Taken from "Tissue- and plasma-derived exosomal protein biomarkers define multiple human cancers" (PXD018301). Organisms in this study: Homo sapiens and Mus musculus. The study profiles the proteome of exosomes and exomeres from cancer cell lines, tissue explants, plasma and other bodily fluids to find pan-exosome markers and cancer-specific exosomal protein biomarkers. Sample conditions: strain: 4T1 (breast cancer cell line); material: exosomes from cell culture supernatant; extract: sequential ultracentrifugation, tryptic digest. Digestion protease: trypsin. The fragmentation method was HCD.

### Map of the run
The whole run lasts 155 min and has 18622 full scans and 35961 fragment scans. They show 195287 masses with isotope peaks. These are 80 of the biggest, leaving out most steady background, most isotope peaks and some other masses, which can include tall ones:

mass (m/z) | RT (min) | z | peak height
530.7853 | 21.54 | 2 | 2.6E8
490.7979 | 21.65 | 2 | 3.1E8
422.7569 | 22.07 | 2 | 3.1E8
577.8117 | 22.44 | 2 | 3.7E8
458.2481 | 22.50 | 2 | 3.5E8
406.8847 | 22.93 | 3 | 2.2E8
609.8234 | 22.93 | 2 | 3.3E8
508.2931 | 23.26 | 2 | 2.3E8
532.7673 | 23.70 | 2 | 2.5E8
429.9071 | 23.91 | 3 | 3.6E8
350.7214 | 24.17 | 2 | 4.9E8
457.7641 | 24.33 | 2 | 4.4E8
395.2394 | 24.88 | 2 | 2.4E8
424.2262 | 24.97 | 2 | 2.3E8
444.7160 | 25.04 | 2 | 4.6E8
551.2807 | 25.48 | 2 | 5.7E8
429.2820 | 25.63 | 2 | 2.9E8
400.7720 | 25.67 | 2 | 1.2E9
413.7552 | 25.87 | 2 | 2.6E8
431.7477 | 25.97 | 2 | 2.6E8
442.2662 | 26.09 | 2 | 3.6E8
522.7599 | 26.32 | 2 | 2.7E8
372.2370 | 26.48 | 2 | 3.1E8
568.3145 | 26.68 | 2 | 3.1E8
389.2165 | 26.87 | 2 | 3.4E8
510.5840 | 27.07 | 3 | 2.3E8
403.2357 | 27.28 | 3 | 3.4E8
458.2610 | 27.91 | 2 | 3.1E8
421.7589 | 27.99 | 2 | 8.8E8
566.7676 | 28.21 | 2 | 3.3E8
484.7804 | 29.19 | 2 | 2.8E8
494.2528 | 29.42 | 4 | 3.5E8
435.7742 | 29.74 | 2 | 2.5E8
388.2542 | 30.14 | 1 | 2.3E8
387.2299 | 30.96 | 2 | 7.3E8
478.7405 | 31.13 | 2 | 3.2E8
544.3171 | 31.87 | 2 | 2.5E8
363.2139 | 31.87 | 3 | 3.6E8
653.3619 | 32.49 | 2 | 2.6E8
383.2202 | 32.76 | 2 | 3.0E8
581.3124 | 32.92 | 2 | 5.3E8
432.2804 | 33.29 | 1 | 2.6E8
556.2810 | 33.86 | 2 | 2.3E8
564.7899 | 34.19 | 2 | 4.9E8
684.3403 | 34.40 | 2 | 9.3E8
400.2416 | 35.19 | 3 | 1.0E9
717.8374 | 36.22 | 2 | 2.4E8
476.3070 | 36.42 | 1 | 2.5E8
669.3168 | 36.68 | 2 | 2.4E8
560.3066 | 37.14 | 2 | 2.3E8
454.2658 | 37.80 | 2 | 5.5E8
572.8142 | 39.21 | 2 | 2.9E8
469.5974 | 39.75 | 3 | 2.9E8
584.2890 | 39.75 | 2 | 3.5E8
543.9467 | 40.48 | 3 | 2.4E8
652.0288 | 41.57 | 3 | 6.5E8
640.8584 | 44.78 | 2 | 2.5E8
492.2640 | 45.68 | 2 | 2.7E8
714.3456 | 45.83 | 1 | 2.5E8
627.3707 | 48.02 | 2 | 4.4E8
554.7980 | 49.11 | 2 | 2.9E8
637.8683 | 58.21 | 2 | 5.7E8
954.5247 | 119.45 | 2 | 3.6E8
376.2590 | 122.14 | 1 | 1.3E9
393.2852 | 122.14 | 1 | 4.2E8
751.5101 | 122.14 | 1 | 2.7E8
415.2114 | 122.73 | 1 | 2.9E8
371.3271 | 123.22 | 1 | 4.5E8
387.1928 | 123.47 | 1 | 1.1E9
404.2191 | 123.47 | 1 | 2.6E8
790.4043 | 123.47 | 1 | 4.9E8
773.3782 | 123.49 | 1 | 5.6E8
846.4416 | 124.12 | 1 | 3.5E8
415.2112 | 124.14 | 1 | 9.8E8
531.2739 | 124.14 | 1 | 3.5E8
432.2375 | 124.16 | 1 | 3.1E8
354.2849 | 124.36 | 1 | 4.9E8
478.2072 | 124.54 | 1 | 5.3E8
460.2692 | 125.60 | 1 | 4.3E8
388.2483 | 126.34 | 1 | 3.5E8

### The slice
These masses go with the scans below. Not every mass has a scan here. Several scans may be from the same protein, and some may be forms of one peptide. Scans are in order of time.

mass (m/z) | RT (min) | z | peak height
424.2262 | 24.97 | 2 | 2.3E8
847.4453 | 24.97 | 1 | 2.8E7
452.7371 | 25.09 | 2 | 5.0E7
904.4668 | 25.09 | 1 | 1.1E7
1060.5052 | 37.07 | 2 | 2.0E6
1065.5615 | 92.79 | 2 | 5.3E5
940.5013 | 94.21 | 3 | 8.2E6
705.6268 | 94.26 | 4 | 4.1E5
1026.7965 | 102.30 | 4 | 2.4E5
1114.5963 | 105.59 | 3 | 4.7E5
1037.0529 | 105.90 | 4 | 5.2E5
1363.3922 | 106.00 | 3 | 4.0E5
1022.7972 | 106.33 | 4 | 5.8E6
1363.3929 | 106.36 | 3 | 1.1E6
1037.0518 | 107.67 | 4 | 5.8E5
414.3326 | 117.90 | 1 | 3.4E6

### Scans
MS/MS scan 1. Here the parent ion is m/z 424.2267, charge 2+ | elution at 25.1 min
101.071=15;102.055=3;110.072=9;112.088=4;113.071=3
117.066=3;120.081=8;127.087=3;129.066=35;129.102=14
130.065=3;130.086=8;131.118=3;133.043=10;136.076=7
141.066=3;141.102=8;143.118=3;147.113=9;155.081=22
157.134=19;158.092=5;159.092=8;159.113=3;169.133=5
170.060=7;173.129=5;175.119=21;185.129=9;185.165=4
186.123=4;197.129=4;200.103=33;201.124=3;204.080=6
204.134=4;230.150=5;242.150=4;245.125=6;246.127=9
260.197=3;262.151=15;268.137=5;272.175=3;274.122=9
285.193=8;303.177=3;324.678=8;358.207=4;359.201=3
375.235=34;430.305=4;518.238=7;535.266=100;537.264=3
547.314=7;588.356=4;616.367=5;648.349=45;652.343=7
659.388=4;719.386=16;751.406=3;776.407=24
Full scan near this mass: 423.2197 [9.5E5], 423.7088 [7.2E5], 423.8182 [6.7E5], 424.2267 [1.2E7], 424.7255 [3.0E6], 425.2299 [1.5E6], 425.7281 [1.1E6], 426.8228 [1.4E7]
Interpreted peaks:
ion	m/z
y1	175.12
y2	262.15
y3	375.24
y4	535.27
y4^2	268.14
y5	648.35
y5^2	324.68
y6	719.39
y7	776.41
b2	129.07
b3	200.10
y1-NH3	158.09
y2-NH3	245.13
y3-NH3	358.21
y4-NH3	518.24
a2	101.07
int. AL-CO	157.13
int. LS-CO	173.13
int. AL	185.13
int. LS	201.12
int. GAL	242.15
int. LC(cam)-CO	246.13
int. LC(cam)	274.12
immonium R-NH3	112.09
immonium C(cam)	133.04
Top hit: AGALC(cam)LSR (prob. 99%)
Protein: Alpha-2-macroglobulin (A2M, Q7SIH1, Bos taurus), a common contaminant

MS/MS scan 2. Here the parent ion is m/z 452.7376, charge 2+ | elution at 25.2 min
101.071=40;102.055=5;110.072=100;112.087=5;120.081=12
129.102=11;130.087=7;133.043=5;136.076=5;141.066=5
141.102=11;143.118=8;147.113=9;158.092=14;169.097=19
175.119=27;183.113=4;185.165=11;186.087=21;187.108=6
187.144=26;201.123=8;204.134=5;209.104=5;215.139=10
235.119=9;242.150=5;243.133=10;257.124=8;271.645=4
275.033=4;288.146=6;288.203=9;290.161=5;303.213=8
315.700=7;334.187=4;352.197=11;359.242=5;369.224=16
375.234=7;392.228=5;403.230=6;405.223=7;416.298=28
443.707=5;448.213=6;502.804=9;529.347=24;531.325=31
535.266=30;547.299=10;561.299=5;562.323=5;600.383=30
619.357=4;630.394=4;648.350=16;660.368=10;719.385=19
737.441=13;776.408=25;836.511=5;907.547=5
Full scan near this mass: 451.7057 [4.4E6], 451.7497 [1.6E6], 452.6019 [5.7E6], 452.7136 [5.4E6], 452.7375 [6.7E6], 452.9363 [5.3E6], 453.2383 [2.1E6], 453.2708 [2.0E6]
Relative to scan 1, this peptide measures about 57.02 Da heavier. Shared peaks include that scan's y1, y3, y4, y5, y6 and y7. Moved by the same mass: that scan's b2 to 186.09, b3 to 257.12.
Interpreted peaks:
ion	m/z
y1	175.12
y3	375.23
y4	535.27
y5	648.35
y6	719.39
y7	776.41
b2	186.09
b3	257.12
b4-H2O	352.20
a1	101.07
a2	158.09
int. GAL	242.15
immonium R-NH3	112.09
immonium C(cam)	133.04
Top hit: (cam)-AGALC(cam)LSR (prob. 85%)
Protein: Alpha-2-macroglobulin (A2M, Q7SIH1, Bos taurus), a common contaminant

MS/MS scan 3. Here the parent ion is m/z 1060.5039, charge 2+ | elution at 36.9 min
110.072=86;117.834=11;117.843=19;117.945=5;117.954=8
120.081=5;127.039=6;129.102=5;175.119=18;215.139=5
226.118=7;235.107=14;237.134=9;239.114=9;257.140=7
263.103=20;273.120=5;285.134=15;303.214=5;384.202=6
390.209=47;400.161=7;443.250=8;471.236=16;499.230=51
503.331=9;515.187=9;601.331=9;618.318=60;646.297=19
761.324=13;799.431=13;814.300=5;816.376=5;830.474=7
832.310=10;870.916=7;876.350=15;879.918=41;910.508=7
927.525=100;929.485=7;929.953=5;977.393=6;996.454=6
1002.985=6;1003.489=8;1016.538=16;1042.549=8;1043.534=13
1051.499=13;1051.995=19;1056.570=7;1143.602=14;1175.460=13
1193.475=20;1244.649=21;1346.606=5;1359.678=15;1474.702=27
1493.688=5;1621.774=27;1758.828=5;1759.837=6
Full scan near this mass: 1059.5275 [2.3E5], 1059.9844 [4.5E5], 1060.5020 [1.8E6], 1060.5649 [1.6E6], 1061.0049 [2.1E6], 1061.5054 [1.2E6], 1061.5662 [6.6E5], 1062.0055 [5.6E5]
Interpreted peaks:
ion	m/z
y2	303.21
y4	503.33
y7	830.47
y8	927.53
y9	1056.57
y10	1143.60
y11	1244.65
y12	1359.68
y13	1474.70
y14	1621.77
y15	1758.83
y15^2	879.92
y17^2	1002.99
b2	263.10
b4	499.23
b5	646.30
b6	761.32
b7	876.35
b8	977.39
b10	1193.48
y1-H2O	129.10
y8-NH3	910.51
y15-H2O^2	870.92
b10-H2O	1175.46
a2	235.11
a4	471.24
precursor-H2O^2	1051.50
precursor-NH3^2	1052.00
int. VH	237.13
int. HF-CO	257.14
int. HF	285.13
int. FVH	384.20
int. HFD	400.16
int. HFDD	515.19
immonium H	110.07
immonium F	120.08
y17^2 iso1	1003.49
y15 iso1	1759.84
Top hit: DFVHFDDTSEPPTETVRK (prob. 99%)
Protein: Alpha-2-macroglobulin (A2M, Q7SIH1, Bos taurus), a common contaminant

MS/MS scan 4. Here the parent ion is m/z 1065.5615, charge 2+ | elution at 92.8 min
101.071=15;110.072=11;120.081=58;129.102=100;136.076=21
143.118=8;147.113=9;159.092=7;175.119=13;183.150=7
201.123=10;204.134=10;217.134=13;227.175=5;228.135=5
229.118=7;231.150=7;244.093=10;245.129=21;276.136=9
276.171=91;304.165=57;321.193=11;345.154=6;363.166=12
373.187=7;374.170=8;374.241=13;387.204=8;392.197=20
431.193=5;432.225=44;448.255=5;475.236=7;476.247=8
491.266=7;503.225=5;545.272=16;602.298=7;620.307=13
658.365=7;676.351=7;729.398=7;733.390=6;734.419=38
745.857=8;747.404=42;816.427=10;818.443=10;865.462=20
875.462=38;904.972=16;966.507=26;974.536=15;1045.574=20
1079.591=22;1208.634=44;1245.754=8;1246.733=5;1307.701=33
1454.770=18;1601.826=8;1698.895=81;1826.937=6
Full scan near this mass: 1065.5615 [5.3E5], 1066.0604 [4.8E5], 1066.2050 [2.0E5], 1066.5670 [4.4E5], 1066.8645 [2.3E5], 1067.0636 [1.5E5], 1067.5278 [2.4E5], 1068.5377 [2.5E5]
Interpreted peaks:
ion	m/z
y1	175.12
y6	734.42
y7	865.46
y8	966.51
y9	1079.59
y10	1208.63
y11	1307.70
y12	1454.77
y13	1601.83
y14	1698.90
y15	1826.94
b2	304.17
b3	432.23
b5	676.35
y15-H2O^2	904.97
a1	129.10
a2	276.17
int. VE-CO	201.12
int. PF-CO	217.13
int. VE	229.12
int. PF	245.13
int. FQ	276.14
int. FQP	373.19
int. PFF	392.20
int. PFFV	491.27
int. PFFVE	620.31
int. PFFVEL	733.39
immonium Q	101.07
immonium F	120.08
immonium Y	136.08
Top hit: (cam)-VFQPFFVELTMPYSVIR (prob. 70%)
Protein: Alpha-2-macroglobulin (A2M, Q7SIH1, Bos taurus), a common contaminant, if the peptide is right

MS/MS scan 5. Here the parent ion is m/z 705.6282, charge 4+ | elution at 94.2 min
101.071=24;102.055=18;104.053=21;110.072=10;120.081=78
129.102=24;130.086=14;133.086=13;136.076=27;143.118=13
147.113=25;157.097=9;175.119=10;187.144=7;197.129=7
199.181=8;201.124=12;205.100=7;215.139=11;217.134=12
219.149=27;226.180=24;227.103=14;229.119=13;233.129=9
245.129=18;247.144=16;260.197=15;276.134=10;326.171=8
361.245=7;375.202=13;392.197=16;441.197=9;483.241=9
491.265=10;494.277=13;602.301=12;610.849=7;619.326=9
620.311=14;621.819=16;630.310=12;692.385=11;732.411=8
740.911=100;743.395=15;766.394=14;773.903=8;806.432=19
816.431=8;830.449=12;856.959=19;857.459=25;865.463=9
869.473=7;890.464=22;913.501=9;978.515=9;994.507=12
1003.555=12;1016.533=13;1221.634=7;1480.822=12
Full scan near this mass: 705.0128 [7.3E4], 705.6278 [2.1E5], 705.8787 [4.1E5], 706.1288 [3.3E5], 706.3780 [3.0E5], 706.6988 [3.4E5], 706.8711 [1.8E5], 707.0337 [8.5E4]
Interpreted peaks:
ion	m/z
y1	147.11
y2	260.20
y3	361.25
y11^2	610.85
y12^2	692.39
y13	1480.82
y13^2	740.91
y13^3	494.28
y14^2	806.43
y15^2	856.96
y16^2	913.50
b2	247.14
b3	375.20
b5	619.33
b6	766.39
b7	865.46
b8	994.51
y1-H2O	129.10
y1-NH3	130.09
b5-NH3	602.30
a2	219.15
int. LT-CO	187.14
int. LT-H2O	197.13
int. VE-CO	201.12
int. LT	215.14
int. PF-CO	217.13
int. VE	229.12
int. PF	245.13
int. FQ	276.13
int. PFF	392.20
int. PFFV	491.27
int. PFFVE	620.31
immonium Q	101.07
immonium E	102.06
immonium M	104.05
immonium F	120.08
immonium Y	136.08
y15^2 iso1	857.46
Top hit: VFQPFFVELTMPYSVIRGEAFTLK (prob. 99%)
Protein: Alpha-2-macroglobulin (A2M, Q7SIH1, Bos taurus), a common contaminant

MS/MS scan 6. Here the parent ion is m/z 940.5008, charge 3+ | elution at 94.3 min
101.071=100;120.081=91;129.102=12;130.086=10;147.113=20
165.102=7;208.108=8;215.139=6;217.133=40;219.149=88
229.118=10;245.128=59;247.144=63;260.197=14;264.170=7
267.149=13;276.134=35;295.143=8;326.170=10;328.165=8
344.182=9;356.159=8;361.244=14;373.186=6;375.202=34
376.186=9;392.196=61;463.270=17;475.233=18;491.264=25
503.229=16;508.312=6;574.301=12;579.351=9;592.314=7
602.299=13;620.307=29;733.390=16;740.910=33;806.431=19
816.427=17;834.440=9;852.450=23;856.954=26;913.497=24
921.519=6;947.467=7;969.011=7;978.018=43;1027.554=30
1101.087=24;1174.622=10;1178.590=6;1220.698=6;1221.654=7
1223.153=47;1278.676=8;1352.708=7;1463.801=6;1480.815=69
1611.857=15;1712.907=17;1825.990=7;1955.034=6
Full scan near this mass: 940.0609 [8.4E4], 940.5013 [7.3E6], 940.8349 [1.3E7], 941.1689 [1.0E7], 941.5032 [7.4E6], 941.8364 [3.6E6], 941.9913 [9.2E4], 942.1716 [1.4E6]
The same neutral mass as scan 5, at another charge and at about the same time. The peaks in common include scan 5's y1, y2, y3, y13, y13^2, y14^2, y15^2 and y16^2.
Interpreted peaks:
ion	m/z
y1	147.11
y2	260.20
y3	361.24
y4	508.31
y5	579.35
y8	921.52
y11	1220.70
y13	1480.82
y13^2	740.91
y14	1611.86
y14^2	806.43
y15	1712.91
y15^2	856.95
y16	1825.99
y16^2	913.50
y17	1955.03
y17^2	978.02
y18^2	1027.55
y19^2	1101.09
y20^2	1174.62
y21^2	1223.15
b2	247.14
b3	375.20
y1-H2O	129.10
y1-NH3	130.09
y13-NH3	1463.80
y17-H2O^2	969.01
b5-NH3	602.30
a2	219.15
int. LT	215.14
int. PF-CO	217.13
int. VE	229.12
int. PF	245.13
int. FF-CO	267.15
int. FQ	276.13
int. FF	295.14
int. ELT-H2O	326.17
int. ELT	344.18
int. FQP	373.19
int. FVE	376.19
int. PFF	392.20
int. PFFV	491.26
int. PFFVE	620.31
int. PFFVEL	733.39
immonium Q	101.07
immonium F	120.08
Top hit: VFQPFFVELTMPYSVIRGEAFTLK (prob. 99%)
Protein: Alpha-2-macroglobulin (A2M, Q7SIH1, Bos taurus), a common contaminant

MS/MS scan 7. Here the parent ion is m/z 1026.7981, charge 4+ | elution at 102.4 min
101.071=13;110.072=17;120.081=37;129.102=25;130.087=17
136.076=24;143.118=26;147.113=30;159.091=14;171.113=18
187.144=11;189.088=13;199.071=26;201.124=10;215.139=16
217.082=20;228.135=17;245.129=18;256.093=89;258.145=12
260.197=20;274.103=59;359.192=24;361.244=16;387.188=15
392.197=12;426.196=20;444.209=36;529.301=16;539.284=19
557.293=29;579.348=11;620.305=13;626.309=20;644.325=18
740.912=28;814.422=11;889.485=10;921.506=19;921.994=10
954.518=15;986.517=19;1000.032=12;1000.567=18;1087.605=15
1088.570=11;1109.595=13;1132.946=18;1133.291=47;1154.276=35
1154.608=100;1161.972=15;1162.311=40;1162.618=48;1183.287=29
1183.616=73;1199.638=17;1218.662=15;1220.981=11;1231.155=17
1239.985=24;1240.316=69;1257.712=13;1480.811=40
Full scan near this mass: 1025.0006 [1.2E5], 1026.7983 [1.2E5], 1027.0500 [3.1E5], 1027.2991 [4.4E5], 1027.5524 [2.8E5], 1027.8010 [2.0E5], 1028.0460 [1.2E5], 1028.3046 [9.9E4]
Against scan 5, this peptide measures about 1284.68 Da heavier. Recurring here: that scan's y1, y2, y3, y13 and y13^2.
Interpreted peaks:
ion	m/z
y1	147.11
y2	260.20
y3	361.24
y5	579.35
y8	921.51
y13	1480.81
y13^2	740.91
y14^2	814.42
y21^2	1231.16
y30^3	1154.28
y31^3	1183.29
y32^3	1220.98
y33^3	1239.99
b2	217.08
b3	274.10
b4	387.19
b5	444.21
b6	557.29
b7	644.33
b31^3	1132.95
b33^3	1199.64
y1-H2O	129.10
y1-NH3	130.09
b2-H2O	199.07
b3-H2O	256.09
b5-H2O	426.20
b6-H2O	539.28
b7-H2O	626.31
a2	189.09
a4	359.19
a6	529.30
int. GL-CO	143.12
int. GL	171.11
int. LT-CO	187.14
int. LS	201.12
int. LT	215.14
int. GLG	228.14
int. PF	245.13
int. GLS	258.15
int. PFF	392.20
int. PFFVE	620.31
immonium Q	101.07
immonium F	120.08
immonium Y	136.08
y30^3 iso1	1154.61
y31^3 iso1	1183.62
y33^3 iso1	1240.32
Top hit: DTGLGLSPTASLRVFQPFFVELTM(ox)PYSVIRGEAFTLK (prob. 90%)
Protein: Alpha-2-macroglobulin (A2M, Q7SIH1, Bos taurus), a common contaminant

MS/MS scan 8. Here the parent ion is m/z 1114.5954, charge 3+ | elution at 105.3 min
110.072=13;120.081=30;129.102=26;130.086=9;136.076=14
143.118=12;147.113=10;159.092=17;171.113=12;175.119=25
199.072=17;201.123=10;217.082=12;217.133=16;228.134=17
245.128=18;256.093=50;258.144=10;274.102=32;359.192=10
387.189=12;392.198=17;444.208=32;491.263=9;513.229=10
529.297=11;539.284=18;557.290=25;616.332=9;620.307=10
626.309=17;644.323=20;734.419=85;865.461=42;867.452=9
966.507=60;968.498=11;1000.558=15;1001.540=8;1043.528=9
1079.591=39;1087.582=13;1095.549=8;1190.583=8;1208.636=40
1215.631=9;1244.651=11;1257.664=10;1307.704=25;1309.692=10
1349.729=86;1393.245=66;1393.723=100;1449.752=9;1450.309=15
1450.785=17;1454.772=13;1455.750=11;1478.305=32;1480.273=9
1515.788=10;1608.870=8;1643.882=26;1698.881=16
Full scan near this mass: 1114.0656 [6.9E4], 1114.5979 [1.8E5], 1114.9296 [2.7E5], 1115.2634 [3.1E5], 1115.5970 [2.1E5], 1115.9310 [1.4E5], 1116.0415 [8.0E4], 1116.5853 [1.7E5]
Relative to scan 7, this peptide measures about 762.40 Da lighter. Shared peaks include scan 7's b2, b3, b4, b5, b6 and b7.
Interpreted peaks:
ion	m/z
y1	175.12
y6	734.42
y7	865.46
y8	966.51
y9	1079.59
y10	1208.64
y11	1307.70
y12	1454.77
y14	1698.88
y23^2	1349.73
y24^2	1393.25
y26^2	1478.31
b2	217.08
b3	274.10
b4	387.19
b5	444.21
b6	557.29
b7	644.32
b16	1643.88
b2-H2O	199.07
b3-H2O	256.09
b6-H2O	539.28
b7-H2O	626.31
b12-H2O	1095.55
a4	359.19
a6	529.30
a7	616.33
int. GL-CO	143.12
int. GL	171.11
int. LS	201.12
int. PF-CO	217.13
int. GLG	228.13
int. PF	245.13
int. GLS	258.14
int. PFF	392.20
int. PFFV	491.26
int. PFFVE	620.31
immonium F	120.08
immonium Y	136.08
Top hit: DTGLGLSPTASLRVFQPFFVELTMPYSVIR (prob. 99%)
Protein: Alpha-2-macroglobulin (A2M, Q7SIH1, Bos taurus), a common contaminant

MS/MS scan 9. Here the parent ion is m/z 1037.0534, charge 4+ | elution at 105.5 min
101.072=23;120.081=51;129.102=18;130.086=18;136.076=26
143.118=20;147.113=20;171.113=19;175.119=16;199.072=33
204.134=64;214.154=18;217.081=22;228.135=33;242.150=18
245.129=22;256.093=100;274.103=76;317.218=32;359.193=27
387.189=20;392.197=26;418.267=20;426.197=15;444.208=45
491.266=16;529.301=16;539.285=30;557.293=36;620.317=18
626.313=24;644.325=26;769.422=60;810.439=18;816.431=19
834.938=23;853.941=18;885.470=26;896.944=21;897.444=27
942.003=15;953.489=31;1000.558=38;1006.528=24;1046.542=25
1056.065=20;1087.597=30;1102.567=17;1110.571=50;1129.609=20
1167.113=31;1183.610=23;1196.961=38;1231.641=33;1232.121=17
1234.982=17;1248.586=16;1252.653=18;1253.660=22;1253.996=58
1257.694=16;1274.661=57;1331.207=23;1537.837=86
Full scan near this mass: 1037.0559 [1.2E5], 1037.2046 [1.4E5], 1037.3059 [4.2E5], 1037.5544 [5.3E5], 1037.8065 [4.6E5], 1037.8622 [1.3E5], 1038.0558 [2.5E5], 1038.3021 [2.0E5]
Interpreted peaks: none
Top hit: no confident match

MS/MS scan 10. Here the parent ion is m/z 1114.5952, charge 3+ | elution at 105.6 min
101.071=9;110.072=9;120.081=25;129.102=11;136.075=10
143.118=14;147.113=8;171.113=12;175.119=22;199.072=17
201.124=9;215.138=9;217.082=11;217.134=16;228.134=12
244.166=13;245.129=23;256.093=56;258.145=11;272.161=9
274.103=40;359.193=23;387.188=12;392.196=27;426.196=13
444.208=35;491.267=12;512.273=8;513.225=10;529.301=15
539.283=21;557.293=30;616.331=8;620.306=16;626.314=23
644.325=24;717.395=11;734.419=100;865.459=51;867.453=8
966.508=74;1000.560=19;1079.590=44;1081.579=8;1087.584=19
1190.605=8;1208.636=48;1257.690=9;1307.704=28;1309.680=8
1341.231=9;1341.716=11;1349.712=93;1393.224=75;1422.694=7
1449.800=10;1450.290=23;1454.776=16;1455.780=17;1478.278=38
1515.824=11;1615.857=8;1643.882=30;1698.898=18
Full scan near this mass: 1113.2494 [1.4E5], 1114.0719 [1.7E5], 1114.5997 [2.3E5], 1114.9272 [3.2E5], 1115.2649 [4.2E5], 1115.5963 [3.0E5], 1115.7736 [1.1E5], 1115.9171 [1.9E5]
Same precursor as scan 8 and at about the same time. Recurring here: that scan's y6, y7, y8, y9, y10, y11, y12 and y14.
Interpreted peaks:
ion	m/z
y1	175.12
y6	734.42
y7	865.46
y8	966.51
y9	1079.59
y10	1208.64
y11	1307.70
y12	1454.78
y14	1698.90
b2	217.08
b3	274.10
b4	387.19
b5	444.21
b6	557.29
b7	644.33
b15	1515.82
b16	1643.88
y6-NH3	717.40
b2-H2O	199.07
b3-H2O	256.09
b5-H2O	426.20
b6-H2O	539.28
b7-H2O	626.31
a4	359.19
a6	529.30
a7	616.33
int. GL-CO	143.12
int. GL	171.11
int. LS	201.12
int. LT	215.14
int. PF-CO	217.13
int. GLG	228.13
int. PF	245.13
int. GLS	258.15
int. TGL	272.16
int. PFF	392.20
int. PFFV	491.27
int. PFFVE	620.31
immonium Q	101.07
immonium F	120.08
immonium Y	136.08
y12 iso1	1455.78
Top hit: DTGLGLSPTASLRVFQPFFVELTMPYSVIR (prob. 99%)
Protein: Alpha-2-macroglobulin (A2M, Q7SIH1, Bos taurus), a common contaminant

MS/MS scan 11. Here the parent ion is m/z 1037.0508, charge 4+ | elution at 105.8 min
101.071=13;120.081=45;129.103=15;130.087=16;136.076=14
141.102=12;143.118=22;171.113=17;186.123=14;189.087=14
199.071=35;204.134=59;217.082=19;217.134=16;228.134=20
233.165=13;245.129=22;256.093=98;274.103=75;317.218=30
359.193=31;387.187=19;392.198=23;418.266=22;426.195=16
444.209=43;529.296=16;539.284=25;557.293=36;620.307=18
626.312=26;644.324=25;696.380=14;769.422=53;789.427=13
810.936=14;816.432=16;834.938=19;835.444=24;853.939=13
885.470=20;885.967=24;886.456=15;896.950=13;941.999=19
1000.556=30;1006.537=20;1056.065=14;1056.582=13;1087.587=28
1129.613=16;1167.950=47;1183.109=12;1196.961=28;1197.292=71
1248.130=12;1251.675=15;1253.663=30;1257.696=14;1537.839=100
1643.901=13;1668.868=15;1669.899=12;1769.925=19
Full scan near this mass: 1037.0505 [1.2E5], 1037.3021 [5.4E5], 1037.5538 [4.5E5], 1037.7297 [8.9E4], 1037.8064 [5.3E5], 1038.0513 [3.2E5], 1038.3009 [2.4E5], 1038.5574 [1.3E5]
Interpreted peaks: none
Top hit: no peptide assigned

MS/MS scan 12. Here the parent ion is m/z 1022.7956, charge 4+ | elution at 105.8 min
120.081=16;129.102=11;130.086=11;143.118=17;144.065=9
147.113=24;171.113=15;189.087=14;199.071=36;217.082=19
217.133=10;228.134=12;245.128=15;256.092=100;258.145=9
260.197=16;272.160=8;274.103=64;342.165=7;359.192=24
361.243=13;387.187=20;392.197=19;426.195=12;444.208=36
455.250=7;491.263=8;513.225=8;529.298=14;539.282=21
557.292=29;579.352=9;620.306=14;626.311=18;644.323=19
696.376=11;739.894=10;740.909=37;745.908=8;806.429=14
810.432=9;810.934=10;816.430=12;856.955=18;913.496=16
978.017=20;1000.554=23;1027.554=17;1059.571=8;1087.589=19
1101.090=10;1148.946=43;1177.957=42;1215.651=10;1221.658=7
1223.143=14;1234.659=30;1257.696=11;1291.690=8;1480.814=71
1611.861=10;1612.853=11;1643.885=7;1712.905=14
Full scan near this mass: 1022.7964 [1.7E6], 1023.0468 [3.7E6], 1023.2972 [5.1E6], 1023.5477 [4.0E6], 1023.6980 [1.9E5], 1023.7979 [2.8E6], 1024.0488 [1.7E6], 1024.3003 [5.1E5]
Compared with scan 7, this peptide measures about 16.01 Da lighter. The peaks in common include scan 7's b6, b7, y1, y2, y3, y5, y13 and y13^2. Shifted by that mass, divided by the ion's charge: scan 7's y14^2 to 806.43, y21^2 to 1223.14, y30^3 to 1148.95, y31^3 to 1177.96, y32^3 to 1215.65.
Interpreted peaks:
ion	m/z
y1	147.11
y2	260.20
y3	361.24
y5	579.35
y13	1480.81
y13^2	740.91
y14	1611.86
y14^2	806.43
y15	1712.91
y15^2	856.96
y16^2	913.50
y17^2	978.02
y18^2	1027.55
y19^2	1101.09
y21^2	1223.14
y30^3	1148.95
y31^3	1177.96
y32^3	1215.65
y33^3	1234.66
b2	217.08
b3	274.10
b4	387.19
b5	444.21
b6	557.29
b7	644.32
b16	1643.89
y1-H2O	129.10
y1-NH3	130.09
b2-H2O	199.07
b3-H2O	256.09
b5-H2O	426.20
b6-H2O	539.28
b7-H2O	626.31
a2	189.09
a4	359.19
a6	529.30
int. GL-CO	143.12
int. GL	171.11
int. PF-CO	217.13
int. GLG	228.13
int. PF	245.13
int. GLS	258.15
int. TGL	272.16
int. PFF	392.20
int. PFFV	491.26
int. PFFVE	620.31
immonium F	120.08
y14 iso1	1612.85
Top hit: DTGLGLSPTASLRVFQPFFVELTMPYSVIRGEAFTLK (prob. 99%)
Protein: Alpha-2-macroglobulin (A2M, Q7SIH1, Bos taurus), a common contaminant

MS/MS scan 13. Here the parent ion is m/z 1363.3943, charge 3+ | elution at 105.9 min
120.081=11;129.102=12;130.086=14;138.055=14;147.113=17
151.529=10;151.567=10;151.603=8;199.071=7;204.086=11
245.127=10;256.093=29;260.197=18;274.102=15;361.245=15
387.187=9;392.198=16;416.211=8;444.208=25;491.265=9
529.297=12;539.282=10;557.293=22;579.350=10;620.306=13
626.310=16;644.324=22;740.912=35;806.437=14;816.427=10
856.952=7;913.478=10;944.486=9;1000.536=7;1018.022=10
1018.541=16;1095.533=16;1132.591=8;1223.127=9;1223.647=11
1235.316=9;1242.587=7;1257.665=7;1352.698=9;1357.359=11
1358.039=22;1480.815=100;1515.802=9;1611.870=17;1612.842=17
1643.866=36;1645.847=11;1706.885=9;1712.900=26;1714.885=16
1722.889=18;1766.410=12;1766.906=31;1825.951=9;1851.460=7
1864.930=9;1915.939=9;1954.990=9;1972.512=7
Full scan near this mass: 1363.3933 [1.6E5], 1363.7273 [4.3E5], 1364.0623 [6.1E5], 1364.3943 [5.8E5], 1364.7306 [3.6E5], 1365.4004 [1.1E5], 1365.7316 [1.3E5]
The same neutral mass as scan 12, in a different charge state and at about the same time. The peaks in common include that scan's y5, y13, y13^2, y14, y14^2, y15, y15^2 and y21^2.
Interpreted peaks:
ion	m/z
y1	147.11
y2	260.20
y3	361.25
y5	579.35
y13	1480.82
y13^2	740.91
y14	1611.87
y14^2	806.44
y15	1712.90
y15^2	856.95
y21^2	1223.13
y31^2	1766.41
y33^2	1851.46
b3	274.10
b4	387.19
b5	444.21
b6	557.29
b7	644.32
b15	1515.80
b16	1643.87
b18^2	944.49
b19^2	1018.02
y1-H2O	129.10
y1-NH3	130.09
y18-H2O^2	1018.54
b2-H2O	199.07
b3-H2O	256.09
b6-H2O	539.28
b7-H2O	626.31
a5	416.21
a6	529.30
int. PF	245.13
int. PFF	392.20
int. PFFV	491.27
int. PFFVE	620.31
immonium F	120.08
y31^2 iso1	1766.91
Top hit: DTGLGLSPTASLRVFQPFFVELTMPYSVIRGEAFTLK (prob. 90%)
Protein: Alpha-2-macroglobulin (A2M, Q7SIH1, Bos taurus), a common contaminant

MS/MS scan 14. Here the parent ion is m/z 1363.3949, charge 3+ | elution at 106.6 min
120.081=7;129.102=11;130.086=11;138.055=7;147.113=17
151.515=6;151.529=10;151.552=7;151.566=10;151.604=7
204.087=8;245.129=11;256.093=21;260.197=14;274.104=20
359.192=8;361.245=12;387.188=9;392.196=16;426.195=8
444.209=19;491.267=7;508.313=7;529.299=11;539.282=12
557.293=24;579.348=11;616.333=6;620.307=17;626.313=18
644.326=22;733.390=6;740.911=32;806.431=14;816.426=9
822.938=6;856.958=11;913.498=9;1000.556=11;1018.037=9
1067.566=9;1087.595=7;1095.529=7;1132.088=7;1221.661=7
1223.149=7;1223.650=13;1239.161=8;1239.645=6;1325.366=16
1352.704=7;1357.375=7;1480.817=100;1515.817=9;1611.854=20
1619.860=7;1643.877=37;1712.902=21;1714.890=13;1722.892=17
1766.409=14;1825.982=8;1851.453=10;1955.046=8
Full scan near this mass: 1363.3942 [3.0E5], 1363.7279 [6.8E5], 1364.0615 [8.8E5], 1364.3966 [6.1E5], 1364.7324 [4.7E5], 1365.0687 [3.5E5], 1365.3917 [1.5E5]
The same precursor as scan 13. Recurring here: scan 13's y5, y13, y13^2, y14, y14^2, y15, y15^2 and y21^2.
Interpreted peaks:
ion	m/z
y1	147.11
y2	260.20
y3	361.25
y4	508.31
y5	579.35
y13	1480.82
y13^2	740.91
y14	1611.85
y14^2	806.43
y15	1712.90
y15^2	856.96
y16	1825.98
y16^2	913.50
y17	1955.05
y21^2	1223.15
b3	274.10
b4	387.19
b5	444.21
b6	557.29
b7	644.33
b15	1515.82
b16	1643.88
b19^2	1018.04
b20^2	1067.57
b21^2	1132.09
b23^2	1239.16
y1-H2O	129.10
y1-NH3	130.09
b3-H2O	256.09
b5-H2O	426.20
b6-H2O	539.28
b7-H2O	626.31
a4	359.19
a6	529.30
a7	616.33
int. PF	245.13
int. PFF	392.20
int. PFFV	491.27
int. PFFVE	620.31
int. PFFVEL	733.39
immonium F	120.08
y21^2 iso1	1223.65
Top hit: DTGLGLSPTASLRVFQPFFVELTMPYSVIRGEAFTLK (prob. 99%)
Protein: Alpha-2-macroglobulin (A2M, Q7SIH1, Bos taurus), a common contaminant

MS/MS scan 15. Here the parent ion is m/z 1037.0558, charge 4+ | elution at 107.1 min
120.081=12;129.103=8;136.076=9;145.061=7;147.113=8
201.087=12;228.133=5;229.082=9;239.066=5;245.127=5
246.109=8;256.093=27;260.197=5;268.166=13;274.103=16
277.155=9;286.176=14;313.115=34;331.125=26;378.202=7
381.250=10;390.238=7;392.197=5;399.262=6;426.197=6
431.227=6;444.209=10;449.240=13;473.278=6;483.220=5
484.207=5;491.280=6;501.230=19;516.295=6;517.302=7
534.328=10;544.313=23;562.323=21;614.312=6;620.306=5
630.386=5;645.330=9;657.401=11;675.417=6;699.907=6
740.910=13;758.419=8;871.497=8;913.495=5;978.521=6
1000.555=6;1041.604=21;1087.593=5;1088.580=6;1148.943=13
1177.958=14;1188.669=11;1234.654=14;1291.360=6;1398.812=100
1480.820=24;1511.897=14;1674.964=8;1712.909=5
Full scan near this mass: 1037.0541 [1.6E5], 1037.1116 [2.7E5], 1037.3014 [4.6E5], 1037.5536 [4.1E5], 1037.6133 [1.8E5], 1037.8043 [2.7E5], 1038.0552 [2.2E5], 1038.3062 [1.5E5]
Interpreted peaks:
ion	m/z
y1	147.11
y2	260.20
y13	1480.82
y13^2	740.91
y15	1712.91
y16^2	913.50
y30^3	1148.94
y31^3	1177.96
y33^3	1234.65
y35^3	1291.36
b2	274.10
b3	331.13
b4	444.21
b5	501.23
b6	614.31
y1-H2O	129.10
y4-NH3	491.28
y5-NH3	562.32
b2-H2O	256.09
b3-H2O	313.12
b4-H2O	426.20
b5-H2O	483.22
a1	145.06
a2	246.11
int. EA	201.09
int. GLG	228.13
int. PF	245.13
int. PFF	392.20
int. PFFVE	620.31
immonium F	120.08
immonium Y	136.08
Top hit: (cam)-DTGLGLSPTASLRVFQPFFVELTMPYSVIRGEAFTLK (prob. 35%)
Protein: Alpha-2-macroglobulin (A2M, Q7SIH1, Bos taurus), a common contaminant, if the peptide is right

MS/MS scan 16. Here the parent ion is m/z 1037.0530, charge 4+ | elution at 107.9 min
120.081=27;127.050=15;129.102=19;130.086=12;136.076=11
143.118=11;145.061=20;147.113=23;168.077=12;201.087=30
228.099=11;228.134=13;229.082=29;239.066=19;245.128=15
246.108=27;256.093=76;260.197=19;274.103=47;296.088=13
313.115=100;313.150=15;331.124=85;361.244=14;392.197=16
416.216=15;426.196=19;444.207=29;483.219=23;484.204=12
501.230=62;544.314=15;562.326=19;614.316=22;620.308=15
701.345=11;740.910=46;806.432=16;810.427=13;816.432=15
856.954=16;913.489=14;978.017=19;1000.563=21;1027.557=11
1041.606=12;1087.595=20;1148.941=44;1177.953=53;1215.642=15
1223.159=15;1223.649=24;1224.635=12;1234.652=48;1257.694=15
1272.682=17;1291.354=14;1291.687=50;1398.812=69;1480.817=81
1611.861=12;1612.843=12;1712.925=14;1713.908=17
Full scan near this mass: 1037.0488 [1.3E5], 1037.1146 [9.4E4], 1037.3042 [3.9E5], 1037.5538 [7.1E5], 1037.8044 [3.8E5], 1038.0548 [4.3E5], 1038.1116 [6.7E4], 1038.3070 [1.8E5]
Interpreted peaks:
ion	m/z
y1	147.11
y2	260.20
y3	361.24
y13	1480.82
y13^2	740.91
y14	1611.86
y14^2	806.43
y15	1712.93
y15^2	856.95
y16^2	913.49
y17^2	978.02
y18^2	1027.56
y21^2	1223.16
y30^3	1148.94
y31^3	1177.95
y32^3	1215.64
y33^3	1234.65
y35^3	1291.35
b2	274.10
b3	331.12
b4	444.21
b5	501.23
b6	614.32
b7	701.35
b29^2	1612.84
y1-H2O	129.10
y1-NH3	130.09
y5-NH3	562.33
y30-H2O^2	1713.91
b2-H2O	256.09
b3-H2O	313.12
b4-H2O	426.20
b5-H2O	483.22
a1	145.06
a2	246.11
a4	416.22
int. EA	201.09
int. GLG	228.13
int. PF	245.13
int. PFF	392.20
int. PFFVE	620.31
immonium F	120.08
immonium Y	136.08
y35^3 iso1	1291.69
Top hit: (cam)-DTGLGLSPTASLRVFQPFFVELTMPYSVIRGEAFTLK (prob. 35%)
Protein: Alpha-2-macroglobulin (A2M, Q7SIH1, Bos taurus), a common contaminant, if the peptide is right

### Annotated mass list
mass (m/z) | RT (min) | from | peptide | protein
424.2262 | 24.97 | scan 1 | AGALC(cam)LSR | A2M of Bos taurus, a contaminant
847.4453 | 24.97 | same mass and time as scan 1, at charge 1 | AGALC(cam)LSR | A2M of Bos taurus, a contaminant
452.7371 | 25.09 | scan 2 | (cam)-AGALC(cam)LSR | A2M of Bos taurus, a contaminant
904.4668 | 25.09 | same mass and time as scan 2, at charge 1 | (cam)-AGALC(cam)LSR | A2M of Bos taurus, a contaminant
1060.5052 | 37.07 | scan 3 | DFVHFDDTSEPPTETVRK | A2M of Bos taurus, a contaminant
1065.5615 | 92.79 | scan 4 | (cam)-VFQPFFVELTMPYSVIR (uncertain) | A2M of Bos taurus, a contaminant, if the peptide is right
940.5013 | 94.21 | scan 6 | VFQPFFVELTMPYSVIRGEAFTLK | A2M of Bos taurus, a contaminant
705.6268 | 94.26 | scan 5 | VFQPFFVELTMPYSVIRGEAFTLK | A2M of Bos taurus, a contaminant
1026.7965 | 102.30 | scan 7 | DTGLGLSPTASLRVFQPFFVELTM(ox)PYSVIRGEAFTLK | A2M of Bos taurus, a contaminant
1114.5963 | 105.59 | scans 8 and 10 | DTGLGLSPTASLRVFQPFFVELTMPYSVIR | A2M of Bos taurus, a contaminant
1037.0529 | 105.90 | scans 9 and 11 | unknown | -
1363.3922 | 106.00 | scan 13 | DTGLGLSPTASLRVFQPFFVELTMPYSVIRGEAFTLK | A2M of Bos taurus, a contaminant
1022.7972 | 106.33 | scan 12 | DTGLGLSPTASLRVFQPFFVELTMPYSVIRGEAFTLK | A2M of Bos taurus, a contaminant
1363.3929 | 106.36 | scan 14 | DTGLGLSPTASLRVFQPFFVELTMPYSVIRGEAFTLK | A2M of Bos taurus, a contaminant
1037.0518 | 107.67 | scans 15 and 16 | (cam)-DTGLGLSPTASLRVFQPFFVELTMPYSVIRGEAFTLK (only a guess) | A2M of Bos taurus, a contaminant, if the peptide is right
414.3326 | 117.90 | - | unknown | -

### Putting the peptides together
- Scans 1, 2, 3, 5, 6, 7, 8, 10, 12, 13 and 14: 5 peptides of Alpha-2-macroglobulin (A2M, Q7SIH1, Bos taurus), a common contaminant. These scans cover residues 718-735 and 769-813 of its 1510 residues. Scans 4, 15 and 16 may belong here too.